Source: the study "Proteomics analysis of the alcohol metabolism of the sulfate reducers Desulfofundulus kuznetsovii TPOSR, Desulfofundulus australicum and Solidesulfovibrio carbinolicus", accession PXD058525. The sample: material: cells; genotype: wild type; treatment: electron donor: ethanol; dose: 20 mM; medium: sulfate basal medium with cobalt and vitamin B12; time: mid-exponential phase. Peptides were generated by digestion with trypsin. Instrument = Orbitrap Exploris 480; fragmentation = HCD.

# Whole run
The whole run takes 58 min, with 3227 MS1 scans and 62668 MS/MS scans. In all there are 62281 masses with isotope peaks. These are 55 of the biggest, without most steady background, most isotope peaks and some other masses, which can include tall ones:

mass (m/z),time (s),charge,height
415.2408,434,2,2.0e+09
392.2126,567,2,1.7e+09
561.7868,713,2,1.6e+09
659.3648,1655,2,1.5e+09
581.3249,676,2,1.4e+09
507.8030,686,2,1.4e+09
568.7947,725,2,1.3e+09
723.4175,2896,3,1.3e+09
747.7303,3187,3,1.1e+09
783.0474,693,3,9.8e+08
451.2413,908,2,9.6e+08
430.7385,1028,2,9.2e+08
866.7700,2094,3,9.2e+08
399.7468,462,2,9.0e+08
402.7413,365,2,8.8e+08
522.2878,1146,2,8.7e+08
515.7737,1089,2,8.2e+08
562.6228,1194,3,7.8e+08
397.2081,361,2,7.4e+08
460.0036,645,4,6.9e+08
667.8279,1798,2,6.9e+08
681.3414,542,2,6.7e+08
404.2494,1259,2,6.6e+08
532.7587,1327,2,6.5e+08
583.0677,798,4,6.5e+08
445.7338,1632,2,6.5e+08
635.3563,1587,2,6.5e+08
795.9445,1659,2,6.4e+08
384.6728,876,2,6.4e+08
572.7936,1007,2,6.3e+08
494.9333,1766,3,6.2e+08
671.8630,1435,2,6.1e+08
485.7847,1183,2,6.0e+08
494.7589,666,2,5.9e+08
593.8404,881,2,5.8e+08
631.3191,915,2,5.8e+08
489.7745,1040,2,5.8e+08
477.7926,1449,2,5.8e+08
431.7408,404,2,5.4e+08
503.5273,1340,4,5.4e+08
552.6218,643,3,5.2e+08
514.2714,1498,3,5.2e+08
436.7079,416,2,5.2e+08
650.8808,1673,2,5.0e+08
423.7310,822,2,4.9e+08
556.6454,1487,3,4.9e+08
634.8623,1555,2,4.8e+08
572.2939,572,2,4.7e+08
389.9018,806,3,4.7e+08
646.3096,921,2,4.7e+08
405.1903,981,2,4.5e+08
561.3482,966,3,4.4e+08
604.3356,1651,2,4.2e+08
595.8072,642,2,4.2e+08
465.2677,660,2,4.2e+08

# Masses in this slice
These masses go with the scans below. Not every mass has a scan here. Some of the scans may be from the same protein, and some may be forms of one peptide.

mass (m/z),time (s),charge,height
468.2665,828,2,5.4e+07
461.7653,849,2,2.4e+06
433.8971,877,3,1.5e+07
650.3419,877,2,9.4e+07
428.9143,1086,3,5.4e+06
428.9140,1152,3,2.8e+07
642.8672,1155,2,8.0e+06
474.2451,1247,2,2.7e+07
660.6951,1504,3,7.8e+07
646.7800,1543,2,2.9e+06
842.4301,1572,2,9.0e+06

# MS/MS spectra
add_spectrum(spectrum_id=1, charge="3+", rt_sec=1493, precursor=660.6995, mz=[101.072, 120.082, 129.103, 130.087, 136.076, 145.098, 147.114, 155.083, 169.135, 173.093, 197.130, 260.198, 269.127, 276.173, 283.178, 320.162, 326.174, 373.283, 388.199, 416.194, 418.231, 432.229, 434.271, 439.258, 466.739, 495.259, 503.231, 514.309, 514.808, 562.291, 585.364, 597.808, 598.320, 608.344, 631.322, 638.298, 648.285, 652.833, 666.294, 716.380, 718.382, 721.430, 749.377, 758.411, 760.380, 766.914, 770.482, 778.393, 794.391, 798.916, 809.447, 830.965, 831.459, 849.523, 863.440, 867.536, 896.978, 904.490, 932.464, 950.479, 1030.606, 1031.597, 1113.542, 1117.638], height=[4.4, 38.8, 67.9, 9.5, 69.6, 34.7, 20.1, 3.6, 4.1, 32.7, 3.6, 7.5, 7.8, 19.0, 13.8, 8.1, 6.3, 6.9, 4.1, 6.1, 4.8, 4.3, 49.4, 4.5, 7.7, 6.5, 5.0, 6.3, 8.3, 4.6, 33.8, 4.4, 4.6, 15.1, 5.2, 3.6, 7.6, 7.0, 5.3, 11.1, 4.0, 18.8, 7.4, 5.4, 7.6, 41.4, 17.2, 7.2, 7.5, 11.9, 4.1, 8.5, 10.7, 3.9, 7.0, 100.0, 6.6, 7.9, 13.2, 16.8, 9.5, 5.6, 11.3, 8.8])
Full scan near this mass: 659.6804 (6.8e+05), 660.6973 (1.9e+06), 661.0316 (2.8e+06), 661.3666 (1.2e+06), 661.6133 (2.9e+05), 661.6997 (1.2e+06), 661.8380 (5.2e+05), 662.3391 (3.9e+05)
First choice: TAFKPGNFSYPGKPDILK
Conf.: 90%
Fragment ions: 120.082 is imm. F, 129.103 is y1-18, 130.087 is y1-17, 136.076 is imm. Y, 145.098 is a2, 147.114 is y1, 155.083 is b2-18, 173.093 is b2, 260.198 is y2, 269.127 is internal-PGN, 276.173 is internal-FK, 283.178 is internal-KPG, 320.162 is b3, 326.174 is internal-PDI, 373.283 is y3, 416.194 is internal-PGNF, 432.229 is b8^2+, 434.271 is y8^2+, 439.258 is internal-PDIL, 466.739 is b9-18^2+, 495.259 is internal-PGKPD, 503.231 is internal-PGNFS, 585.364 is y5, 608.344 is internal-PGKPDI, 666.294 is internal-PGNFSY, 716.380 is b7, 718.382 is y13^2+, 766.914 is y14^2+, 770.482 is y7, 830.965 is y15^2+, 831.459 is y15^2+ isotope, 849.523 is y8-18, 863.440 is b8, 867.536 is y8, 904.490 is y16^2+, 932.464 is b9-18, 950.479 is b9, 1030.606 is y9, 1113.542 is b10, 1117.638 is y10

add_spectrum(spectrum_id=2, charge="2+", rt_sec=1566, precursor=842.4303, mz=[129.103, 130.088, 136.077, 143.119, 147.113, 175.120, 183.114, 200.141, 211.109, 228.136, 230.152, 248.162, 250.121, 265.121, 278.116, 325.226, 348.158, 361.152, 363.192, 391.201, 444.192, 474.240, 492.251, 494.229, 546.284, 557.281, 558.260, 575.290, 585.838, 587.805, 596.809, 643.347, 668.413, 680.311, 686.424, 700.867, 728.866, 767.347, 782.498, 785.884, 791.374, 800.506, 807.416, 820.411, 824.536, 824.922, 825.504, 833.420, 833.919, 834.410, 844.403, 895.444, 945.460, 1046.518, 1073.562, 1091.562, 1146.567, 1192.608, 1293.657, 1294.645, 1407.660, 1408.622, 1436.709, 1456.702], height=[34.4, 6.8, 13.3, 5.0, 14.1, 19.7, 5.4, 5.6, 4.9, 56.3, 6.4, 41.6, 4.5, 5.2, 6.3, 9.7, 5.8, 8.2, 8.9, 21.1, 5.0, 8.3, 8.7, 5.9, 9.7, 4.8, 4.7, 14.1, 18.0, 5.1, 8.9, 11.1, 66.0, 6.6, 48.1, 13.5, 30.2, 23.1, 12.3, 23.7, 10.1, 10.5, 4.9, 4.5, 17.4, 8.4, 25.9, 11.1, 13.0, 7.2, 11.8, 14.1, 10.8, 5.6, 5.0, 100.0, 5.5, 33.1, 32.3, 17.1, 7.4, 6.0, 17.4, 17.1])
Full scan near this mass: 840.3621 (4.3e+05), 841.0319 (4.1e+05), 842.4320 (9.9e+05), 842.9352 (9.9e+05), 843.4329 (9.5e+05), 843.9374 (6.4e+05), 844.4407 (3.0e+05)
First choice: INYTTPVKSWMDTK
Conf.: 99%
Fragment ions: 129.103 is y1-18, 130.088 is y1-17, 136.077 is imm. Y, 147.113 is y1, 200.141 is a2, 211.109 is b2-17, 228.136 is b2, 230.152 is y2-18, 248.162 is y2, 250.121 is internal-NY-28, 265.121 is internal-YT, 278.116 is internal-NY, 325.226 is internal-PVK, 363.192 is y3, 391.201 is b3, 474.240 is b4-18, 492.251 is b4, 494.229 is y4, 546.284 is y9^2+, 575.290 is b5-18, 587.805 is y10-18^2+, 596.809 is y10^2+, 680.311 is y5, 728.866 is y12^2+, 767.347 is y6, 785.884 is y13^2+, 833.420 is prec-18^2+, 833.919 is prec-17^2+, 895.444 is y7, 1073.562 is y9-18, 1091.562 is y9, 1192.608 is y10, 1293.657 is y11, 1436.709 is b12, 1456.702 is y12

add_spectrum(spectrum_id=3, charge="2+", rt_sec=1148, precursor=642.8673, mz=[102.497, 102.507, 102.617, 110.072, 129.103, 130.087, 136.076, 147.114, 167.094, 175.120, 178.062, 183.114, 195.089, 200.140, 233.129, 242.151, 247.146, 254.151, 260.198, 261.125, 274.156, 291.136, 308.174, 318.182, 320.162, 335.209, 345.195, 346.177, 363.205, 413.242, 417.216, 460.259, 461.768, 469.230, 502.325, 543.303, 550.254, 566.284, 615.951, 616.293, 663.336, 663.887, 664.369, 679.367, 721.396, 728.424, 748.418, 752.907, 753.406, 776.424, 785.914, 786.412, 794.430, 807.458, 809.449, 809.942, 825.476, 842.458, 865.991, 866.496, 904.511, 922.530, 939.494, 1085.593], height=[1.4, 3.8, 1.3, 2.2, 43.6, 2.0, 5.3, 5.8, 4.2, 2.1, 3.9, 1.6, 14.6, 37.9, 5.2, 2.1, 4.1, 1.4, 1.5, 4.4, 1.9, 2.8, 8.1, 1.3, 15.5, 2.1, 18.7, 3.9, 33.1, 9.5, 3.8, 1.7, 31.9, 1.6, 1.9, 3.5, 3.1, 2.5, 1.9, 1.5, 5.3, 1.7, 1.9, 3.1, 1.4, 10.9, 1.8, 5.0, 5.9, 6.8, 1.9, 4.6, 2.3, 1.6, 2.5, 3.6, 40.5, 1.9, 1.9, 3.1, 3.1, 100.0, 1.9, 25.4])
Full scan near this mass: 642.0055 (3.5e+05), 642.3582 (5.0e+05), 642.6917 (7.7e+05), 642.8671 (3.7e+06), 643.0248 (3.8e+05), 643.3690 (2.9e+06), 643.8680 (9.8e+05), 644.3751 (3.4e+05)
First choice: AKYPPPEELIK
Conf.: 99%
Fragment ions: 129.103 is y1-18, 130.087 is y1-17, 136.076 is imm. Y, 147.114 is y1, 183.114 is b2-17, 200.140 is b2, 233.129 is internal-YP-28, 260.198 is y2, 261.125 is internal-YP, 335.209 is a3, 345.195 is b3-18, 346.177 is b3-17, 363.205 is b3, 413.242 is y7^2+, 460.259 is b4, 461.768 is y8^2+, 469.230 is internal-PEEL, 502.325 is y4, 543.303 is y9^2+, 550.254 is internal-PPPEE, 566.284 is internal-PPEEL, 663.336 is internal-PPPEEL, 679.367 is internal-PPEELI, 728.424 is y6, 807.458 is y7-18, 825.476 is y7, 904.511 is y8-18, 922.530 is y8, 1085.593 is y9

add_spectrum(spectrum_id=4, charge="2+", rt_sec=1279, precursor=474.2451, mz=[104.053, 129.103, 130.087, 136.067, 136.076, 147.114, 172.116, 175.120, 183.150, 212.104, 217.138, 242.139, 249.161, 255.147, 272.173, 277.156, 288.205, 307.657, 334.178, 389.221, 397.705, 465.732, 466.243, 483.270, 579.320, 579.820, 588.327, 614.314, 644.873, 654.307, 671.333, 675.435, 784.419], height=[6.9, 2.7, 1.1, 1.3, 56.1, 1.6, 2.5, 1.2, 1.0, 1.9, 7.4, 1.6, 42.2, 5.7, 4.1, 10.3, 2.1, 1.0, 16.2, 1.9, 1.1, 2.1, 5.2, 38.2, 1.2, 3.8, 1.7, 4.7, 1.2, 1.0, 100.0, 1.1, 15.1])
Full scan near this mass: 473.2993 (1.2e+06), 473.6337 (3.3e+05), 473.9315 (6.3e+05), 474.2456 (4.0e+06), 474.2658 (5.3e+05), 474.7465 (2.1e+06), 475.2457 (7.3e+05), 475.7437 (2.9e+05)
First choice: YLGMPNPR
Conf.: 99%
Fragment ions: 104.053 is imm. M, 136.076 is imm. Y, 175.120 is y1, 212.104 is internal-PN, 242.139 is y4^2+, 249.161 is a2, 255.147 is y2-17, 272.173 is y2, 277.156 is b2, 307.657 is y5^2+, 334.178 is b3, 465.732 is prec-17^2+, 466.243 is y4-17, 483.270 is y4, 614.314 is y5, 654.307 is y6-17, 671.333 is y6, 784.419 is y7

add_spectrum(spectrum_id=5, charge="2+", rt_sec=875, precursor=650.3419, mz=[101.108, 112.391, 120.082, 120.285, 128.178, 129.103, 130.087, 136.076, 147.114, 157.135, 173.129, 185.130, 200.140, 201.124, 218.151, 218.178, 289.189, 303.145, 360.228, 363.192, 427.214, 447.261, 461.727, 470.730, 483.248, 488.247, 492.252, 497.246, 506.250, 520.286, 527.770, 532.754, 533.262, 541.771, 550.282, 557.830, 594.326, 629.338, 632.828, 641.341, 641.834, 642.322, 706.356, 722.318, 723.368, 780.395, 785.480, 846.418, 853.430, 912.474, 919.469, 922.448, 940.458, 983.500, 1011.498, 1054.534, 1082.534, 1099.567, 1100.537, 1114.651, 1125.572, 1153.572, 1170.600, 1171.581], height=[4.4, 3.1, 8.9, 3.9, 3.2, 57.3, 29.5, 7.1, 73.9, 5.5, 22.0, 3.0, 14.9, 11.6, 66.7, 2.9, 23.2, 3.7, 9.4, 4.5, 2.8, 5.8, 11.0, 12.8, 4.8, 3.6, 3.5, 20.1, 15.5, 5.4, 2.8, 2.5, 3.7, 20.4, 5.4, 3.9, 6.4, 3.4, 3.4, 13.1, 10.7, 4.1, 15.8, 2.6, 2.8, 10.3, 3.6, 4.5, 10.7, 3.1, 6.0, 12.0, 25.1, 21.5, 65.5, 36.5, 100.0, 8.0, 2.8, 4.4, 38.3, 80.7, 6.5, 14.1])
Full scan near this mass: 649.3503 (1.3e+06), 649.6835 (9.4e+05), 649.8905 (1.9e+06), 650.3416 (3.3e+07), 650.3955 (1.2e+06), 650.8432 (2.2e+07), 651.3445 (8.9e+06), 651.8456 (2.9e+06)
First choice: SIYRGEFSAAAK
Conf.: 99%
Fragment ions: 101.108 is imm. K, 120.082 is imm. F, 129.103 is y1-18, 130.087 is y1-17, 136.076 is imm. Y, 147.114 is y1, 173.129 is a2, 200.140 is y2-18, 201.124 is b2, 218.151 is y2, 289.189 is y3, 360.228 is y4, 427.214 is b7^2+, 447.261 is y5, 461.727 is b8-18^2+, 470.730 is b8^2+, 497.246 is b9-18^2+, 506.250 is b9^2+, 520.286 is b4, 533.262 is b10-17^2+, 541.771 is b10^2+, 550.282 is y10^2+, 594.326 is y6, 641.341 is prec-18^2+, 641.834 is prec-17^2+, 706.356 is b6, 723.368 is y7, 780.395 is y8, 853.430 is b7, 919.469 is y9-17, 922.448 is b8-18, 940.458 is b8, 983.500 is a9, 1011.498 is b9, 1054.534 is a10, 1082.534 is b10, 1099.567 is y10, 1125.572 is a11, 1153.572 is b11

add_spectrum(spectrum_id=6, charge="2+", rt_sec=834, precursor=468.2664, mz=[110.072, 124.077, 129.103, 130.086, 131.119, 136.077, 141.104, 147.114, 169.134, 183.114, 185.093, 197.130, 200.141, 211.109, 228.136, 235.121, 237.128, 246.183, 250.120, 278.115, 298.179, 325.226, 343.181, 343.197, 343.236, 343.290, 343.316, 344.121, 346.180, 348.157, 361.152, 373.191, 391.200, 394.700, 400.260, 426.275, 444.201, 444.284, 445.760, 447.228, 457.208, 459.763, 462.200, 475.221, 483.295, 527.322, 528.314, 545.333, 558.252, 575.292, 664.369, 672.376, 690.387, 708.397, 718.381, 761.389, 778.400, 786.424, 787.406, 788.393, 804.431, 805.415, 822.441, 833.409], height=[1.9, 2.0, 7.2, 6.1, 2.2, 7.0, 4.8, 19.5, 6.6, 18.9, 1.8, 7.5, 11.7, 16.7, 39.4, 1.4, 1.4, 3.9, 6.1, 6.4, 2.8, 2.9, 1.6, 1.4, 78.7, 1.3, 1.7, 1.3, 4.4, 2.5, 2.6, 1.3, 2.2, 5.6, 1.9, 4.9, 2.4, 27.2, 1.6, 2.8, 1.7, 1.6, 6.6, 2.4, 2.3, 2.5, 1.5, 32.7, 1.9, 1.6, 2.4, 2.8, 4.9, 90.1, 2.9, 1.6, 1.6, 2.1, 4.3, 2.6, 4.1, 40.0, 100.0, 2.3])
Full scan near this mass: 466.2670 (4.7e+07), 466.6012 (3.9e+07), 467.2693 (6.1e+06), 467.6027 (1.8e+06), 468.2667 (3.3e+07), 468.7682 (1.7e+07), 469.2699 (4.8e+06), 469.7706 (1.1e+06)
Relative to scan 2, this peptide measures about 748.33 Da lighter. The peaks in common include that scan's b2, b3 and y1. Moved by the same mass: that scan's y9 to 343.236 (y3 here), y10 to 444.284 (y4 here), y11 to 545.333 (y5 here).
First choice: INYTTPVK
Conf.: 99%
Fragment ions: 129.103 is y1-18, 130.086 is y1-17, 136.077 is imm. Y, 147.114 is y1, 169.134 is internal-PV-28, 197.130 is internal-PV, 200.141 is a2, 211.109 is b2-17, 228.136 is b2, 246.183 is y2, 250.120 is internal-NY-28, 278.115 is internal-NY, 298.179 is internal-TPV, 325.226 is y3-18, 343.236 is y3, 373.191 is b3-18, 391.200 is b3, 426.275 is y4-18, 444.284 is y4, 475.221 is b4-17, 527.322 is y5-18, 545.333 is y5, 690.387 is y6-18, 708.397 is y6, 804.431 is y7-18, 805.415 is y7-17, 822.441 is y7

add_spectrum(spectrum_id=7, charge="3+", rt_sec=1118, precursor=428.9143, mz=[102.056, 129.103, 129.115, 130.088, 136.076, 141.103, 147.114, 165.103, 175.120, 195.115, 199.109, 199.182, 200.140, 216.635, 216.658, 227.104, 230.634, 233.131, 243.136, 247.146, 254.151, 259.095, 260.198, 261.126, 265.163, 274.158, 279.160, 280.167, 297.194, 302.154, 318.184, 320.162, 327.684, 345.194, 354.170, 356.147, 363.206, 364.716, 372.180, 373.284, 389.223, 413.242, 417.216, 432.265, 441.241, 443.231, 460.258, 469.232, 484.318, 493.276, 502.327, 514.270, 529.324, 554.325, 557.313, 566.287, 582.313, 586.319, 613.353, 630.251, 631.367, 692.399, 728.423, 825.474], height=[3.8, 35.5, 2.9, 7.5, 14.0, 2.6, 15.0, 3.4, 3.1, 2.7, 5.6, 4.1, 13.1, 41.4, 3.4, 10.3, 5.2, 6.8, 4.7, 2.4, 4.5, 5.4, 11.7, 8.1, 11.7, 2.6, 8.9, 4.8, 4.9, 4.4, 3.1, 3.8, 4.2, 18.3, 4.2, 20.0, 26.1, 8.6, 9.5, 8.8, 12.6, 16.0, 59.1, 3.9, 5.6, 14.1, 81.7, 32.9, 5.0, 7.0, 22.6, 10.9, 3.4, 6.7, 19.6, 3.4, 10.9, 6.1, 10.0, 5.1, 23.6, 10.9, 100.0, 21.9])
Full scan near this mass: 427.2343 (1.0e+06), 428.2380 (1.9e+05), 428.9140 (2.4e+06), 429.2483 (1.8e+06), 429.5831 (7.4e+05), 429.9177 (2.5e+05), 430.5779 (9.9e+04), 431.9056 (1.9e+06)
The same neutral mass as scan 3, at another charge. Recurring here: scan 3's b3, b4, y1, y2, y4, y6, y7 and y7^2+.
First choice: AKYPPPEELIK
Conf.: 99%
Fragment ions: 102.056 is imm. E, 129.103 is y1-18, 130.088 is y1-17, 136.076 is imm. Y, 147.114 is y1, 195.115 is internal-PP, 199.109 is internal-PE-28, 200.140 is b2, 227.104 is internal-PE, 230.634 is b4^2+, 233.131 is internal-YP-28, 243.136 is internal-EL, 259.095 is internal-EE, 260.198 is y2, 261.126 is internal-YP, 279.160 is b5^2+, 327.684 is b6^2+, 345.194 is b3-18, 354.170 is internal-EEL-18, 356.147 is internal-PEE, 363.206 is b3, 364.716 is y6^2+, 372.180 is internal-EEL, 373.284 is y3, 389.223 is internal-KYP, 413.242 is y7^2+, 432.265 is a4, 443.231 is b4-17, 460.258 is b4, 469.232 is internal-PEEL, 484.318 is y4-18, 502.327 is y4, 557.313 is b5, 566.287 is internal-PPEEL, 582.313 is internal-PEELI, 613.353 is y5-18, 631.367 is y5, 728.423 is y6, 825.474 is y7

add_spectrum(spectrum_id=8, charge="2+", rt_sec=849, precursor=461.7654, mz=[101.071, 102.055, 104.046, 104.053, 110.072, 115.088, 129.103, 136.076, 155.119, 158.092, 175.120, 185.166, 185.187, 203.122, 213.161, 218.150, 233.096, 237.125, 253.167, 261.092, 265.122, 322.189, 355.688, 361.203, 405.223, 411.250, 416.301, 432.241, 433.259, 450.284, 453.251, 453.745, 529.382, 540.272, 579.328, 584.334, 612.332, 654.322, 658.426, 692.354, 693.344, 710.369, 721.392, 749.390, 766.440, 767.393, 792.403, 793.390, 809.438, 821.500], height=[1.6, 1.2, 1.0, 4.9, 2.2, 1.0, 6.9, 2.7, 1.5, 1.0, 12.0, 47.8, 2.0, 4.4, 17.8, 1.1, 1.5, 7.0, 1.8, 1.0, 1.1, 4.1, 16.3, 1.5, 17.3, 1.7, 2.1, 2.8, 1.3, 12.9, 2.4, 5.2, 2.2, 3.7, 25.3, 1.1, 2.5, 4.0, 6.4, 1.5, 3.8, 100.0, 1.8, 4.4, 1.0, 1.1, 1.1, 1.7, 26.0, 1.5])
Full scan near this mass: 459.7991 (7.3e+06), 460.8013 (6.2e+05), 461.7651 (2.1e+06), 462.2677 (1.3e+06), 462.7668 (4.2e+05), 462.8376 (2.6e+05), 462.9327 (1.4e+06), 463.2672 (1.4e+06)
First choice: IVMEKFR
Conf.: 99%
Fragment ions: 102.055 is imm. E, 104.053 is imm. M, 158.092 is y1-17, 175.120 is y1, 185.166 is a2, 213.161 is b2, 233.096 is internal-ME-28, 261.092 is internal-ME, 322.189 is y2, 355.688 is y5^2+, 405.223 is y6^2+, 433.259 is y3-17, 450.284 is y3, 453.251 is prec-17^2+, 579.328 is y4, 692.354 is y5-18, 693.344 is y5-17, 710.369 is y5, 809.438 is y6

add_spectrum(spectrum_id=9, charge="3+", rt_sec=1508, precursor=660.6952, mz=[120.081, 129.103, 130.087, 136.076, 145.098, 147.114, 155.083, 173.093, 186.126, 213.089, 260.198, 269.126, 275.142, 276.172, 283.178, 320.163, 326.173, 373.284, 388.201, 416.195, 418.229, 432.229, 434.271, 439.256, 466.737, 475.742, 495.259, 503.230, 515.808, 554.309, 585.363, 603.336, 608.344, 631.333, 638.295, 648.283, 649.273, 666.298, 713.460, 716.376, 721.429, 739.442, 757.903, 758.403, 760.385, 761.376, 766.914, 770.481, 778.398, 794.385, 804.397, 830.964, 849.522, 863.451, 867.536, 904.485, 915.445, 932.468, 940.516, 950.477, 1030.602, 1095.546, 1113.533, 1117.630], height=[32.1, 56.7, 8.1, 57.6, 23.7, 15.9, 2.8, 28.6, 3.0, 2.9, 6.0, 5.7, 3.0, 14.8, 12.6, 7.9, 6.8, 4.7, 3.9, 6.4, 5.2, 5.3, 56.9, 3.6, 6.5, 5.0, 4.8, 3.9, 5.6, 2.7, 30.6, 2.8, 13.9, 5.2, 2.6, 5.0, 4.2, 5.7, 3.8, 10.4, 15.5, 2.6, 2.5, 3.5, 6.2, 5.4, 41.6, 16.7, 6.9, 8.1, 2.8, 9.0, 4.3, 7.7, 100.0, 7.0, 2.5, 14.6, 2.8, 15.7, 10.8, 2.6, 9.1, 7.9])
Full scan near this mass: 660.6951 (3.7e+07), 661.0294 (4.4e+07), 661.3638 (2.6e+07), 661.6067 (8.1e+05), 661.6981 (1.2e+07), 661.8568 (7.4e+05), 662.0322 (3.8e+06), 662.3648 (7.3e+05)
The same precursor as scan 1 and at about the same time. The peaks in common include that scan's y5, y7, y8, y8^2+, y9, y10, y14^2+ and y15^2+.
First choice: TAFKPGNFSYPGKPDILK
Conf.: 99%
Fragment ions: 120.081 is imm. F, 129.103 is y1-18, 130.087 is y1-17, 136.076 is imm. Y, 145.098 is a2, 147.114 is y1, 155.083 is b2-18, 173.093 is b2, 186.126 is internal-GK, 213.089 is internal-PD, 260.198 is y2, 269.126 is internal-PGN, 276.172 is internal-FK, 283.178 is internal-KPG, 320.163 is b3, 326.173 is internal-PDI, 373.284 is y3, 416.195 is internal-PGNF, 432.229 is b8^2+, 434.271 is y8^2+, 439.256 is internal-PDIL, 466.737 is b9-18^2+, 475.742 is b9^2+, 495.259 is internal-PGKPD, 503.230 is internal-PGNFS, 515.808 is y9^2+, 554.309 is y15^3+, 585.363 is y5, 603.336 is y16^3+, 608.344 is internal-PGKPDI, 713.460 is y6, 716.376 is b7, 757.903 is y14-18^2+, 758.403 is y14-17^2+, 766.914 is y14^2+, 770.481 is y7, 804.397 is b15^2+, 830.964 is y15^2+, 849.522 is y8-18, 863.451 is b8, 867.536 is y8, 932.468 is b9-18, 950.477 is b9, 1030.602 is y9, 1113.533 is b10, 1117.630 is y10

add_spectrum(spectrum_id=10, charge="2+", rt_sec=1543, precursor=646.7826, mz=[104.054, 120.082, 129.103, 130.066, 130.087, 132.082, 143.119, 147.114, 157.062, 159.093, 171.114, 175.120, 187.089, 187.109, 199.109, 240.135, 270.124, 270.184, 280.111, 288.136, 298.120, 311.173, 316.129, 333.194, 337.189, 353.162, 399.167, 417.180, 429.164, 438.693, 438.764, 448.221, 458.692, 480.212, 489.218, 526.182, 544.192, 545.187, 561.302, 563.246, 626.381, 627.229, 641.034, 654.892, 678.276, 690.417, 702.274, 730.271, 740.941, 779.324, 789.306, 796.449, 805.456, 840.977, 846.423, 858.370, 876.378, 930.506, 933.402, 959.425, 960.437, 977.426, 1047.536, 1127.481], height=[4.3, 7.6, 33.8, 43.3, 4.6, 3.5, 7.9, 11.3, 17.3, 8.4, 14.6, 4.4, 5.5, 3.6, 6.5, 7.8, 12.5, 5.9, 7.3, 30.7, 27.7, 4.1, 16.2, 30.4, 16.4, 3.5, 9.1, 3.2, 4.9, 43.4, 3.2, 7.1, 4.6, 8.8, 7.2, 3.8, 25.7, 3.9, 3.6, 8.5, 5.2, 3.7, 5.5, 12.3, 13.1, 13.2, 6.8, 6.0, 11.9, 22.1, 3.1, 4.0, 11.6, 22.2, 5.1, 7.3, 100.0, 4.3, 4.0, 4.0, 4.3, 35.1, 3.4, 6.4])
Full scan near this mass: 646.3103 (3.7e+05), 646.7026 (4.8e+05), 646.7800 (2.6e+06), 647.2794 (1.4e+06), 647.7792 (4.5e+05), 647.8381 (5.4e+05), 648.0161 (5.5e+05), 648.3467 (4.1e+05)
First choice: EWTPTDDDWK
Conf.: 99%
Fragment ions: 129.103 is y1-18, 130.087 is y1-17, 147.114 is y1, 159.093 is imm. W, 171.114 is internal-TP-28, 199.109 is internal-TP, 288.136 is a2, 298.120 is b2-18, 316.129 is b2, 333.194 is y2, 399.167 is b3-18, 417.180 is b3, 429.164 is internal-PTDD, 438.693 is y7^2+, 448.221 is y3, 480.212 is y8-18^2+, 489.218 is y8^2+, 544.192 is internal-PTDDD, 563.246 is y4, 678.276 is y5, 730.271 is internal-PTDDDW, 779.324 is y6, 858.370 is y7-18, 876.378 is y7, 959.425 is y8-18, 977.426 is y8

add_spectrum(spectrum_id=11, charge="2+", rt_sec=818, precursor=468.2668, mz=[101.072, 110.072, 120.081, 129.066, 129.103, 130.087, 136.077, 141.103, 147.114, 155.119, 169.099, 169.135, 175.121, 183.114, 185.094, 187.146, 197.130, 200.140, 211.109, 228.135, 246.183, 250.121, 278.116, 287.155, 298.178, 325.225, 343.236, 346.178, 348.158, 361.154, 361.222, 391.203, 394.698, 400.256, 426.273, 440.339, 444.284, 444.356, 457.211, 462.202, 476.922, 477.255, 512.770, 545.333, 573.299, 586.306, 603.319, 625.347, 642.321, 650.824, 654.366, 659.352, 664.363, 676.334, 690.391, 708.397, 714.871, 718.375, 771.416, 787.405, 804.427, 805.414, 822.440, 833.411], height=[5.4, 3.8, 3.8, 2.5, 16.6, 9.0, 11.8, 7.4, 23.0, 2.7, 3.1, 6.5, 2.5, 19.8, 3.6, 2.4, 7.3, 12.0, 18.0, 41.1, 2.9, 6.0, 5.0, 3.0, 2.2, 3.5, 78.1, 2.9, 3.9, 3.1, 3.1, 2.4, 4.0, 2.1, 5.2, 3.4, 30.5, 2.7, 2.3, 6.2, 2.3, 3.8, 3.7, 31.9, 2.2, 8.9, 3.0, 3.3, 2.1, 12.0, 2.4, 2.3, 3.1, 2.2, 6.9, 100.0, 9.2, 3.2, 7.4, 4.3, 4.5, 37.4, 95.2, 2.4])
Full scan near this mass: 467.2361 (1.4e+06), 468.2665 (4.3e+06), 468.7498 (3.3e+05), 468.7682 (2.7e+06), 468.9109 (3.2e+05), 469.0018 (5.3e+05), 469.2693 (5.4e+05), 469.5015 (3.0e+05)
Same precursor as scan 6 and at about the same time. Shared peaks include scan 6's b3, y1, y2, y3, y4, y5, y6 and y7.
First choice: INYTTPVK
Conf.: 99%
Fragment ions: 129.103 is y1-18, 130.087 is y1-17, 136.077 is imm. Y, 147.114 is y1, 169.135 is internal-PV-28, 197.130 is internal-PV, 200.140 is a2, 211.109 is b2-17, 228.135 is b2, 246.183 is y2, 250.121 is internal-NY-28, 278.116 is internal-NY, 298.178 is internal-TPV, 325.225 is y3-18, 343.236 is y3, 391.203 is b3, 426.273 is y4-18, 444.284 is y4, 545.333 is y5, 690.391 is y6-18, 708.397 is y6, 804.427 is y7-18, 805.414 is y7-17, 822.440 is y7

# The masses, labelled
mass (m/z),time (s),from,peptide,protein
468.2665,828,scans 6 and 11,INYTTPVK,Menaquinol oxidoreductase (A0A4P6HUG8)
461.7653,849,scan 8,IVMEKFR,Menaquinol oxidoreductase (A0A4P6HUG8)
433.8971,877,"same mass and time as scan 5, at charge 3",SIYRGEFSAAAK,Menaquinol oxidoreductase (A0A4P6HUG8)
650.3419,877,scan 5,SIYRGEFSAAAK,Menaquinol oxidoreductase (A0A4P6HUG8)
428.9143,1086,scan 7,AKYPPPEELIK,Menaquinol oxidoreductase (A0A4P6HUG8)
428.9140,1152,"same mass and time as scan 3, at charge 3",AKYPPPEELIK,Menaquinol oxidoreductase (A0A4P6HUG8)
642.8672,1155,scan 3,AKYPPPEELIK,Menaquinol oxidoreductase (A0A4P6HUG8)
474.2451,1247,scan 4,YLGMPNPR,Menaquinol oxidoreductase (A0A4P6HUG8)
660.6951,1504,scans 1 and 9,TAFKPGNFSYPGKPDILK,Menaquinol oxidoreductase (A0A4P6HUG8)
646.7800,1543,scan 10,EWTPTDDDWK,Menaquinol oxidoreductase (A0A4P6HUG8)
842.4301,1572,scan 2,INYTTPVKSWMDTK,Menaquinol oxidoreductase (A0A4P6HUG8)

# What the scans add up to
- Scans 1, 2, 3, 4, 5, 6, 7, 8, 9, 10 and 11: 8 peptides of Menaquinol oxidoreductase (C3Y92_18540, A0A4P6HUG8, Solidesulfovibrio carbinolicus). These scans cover residues 2-62, 70-76 and 124-135 of its 537 residues.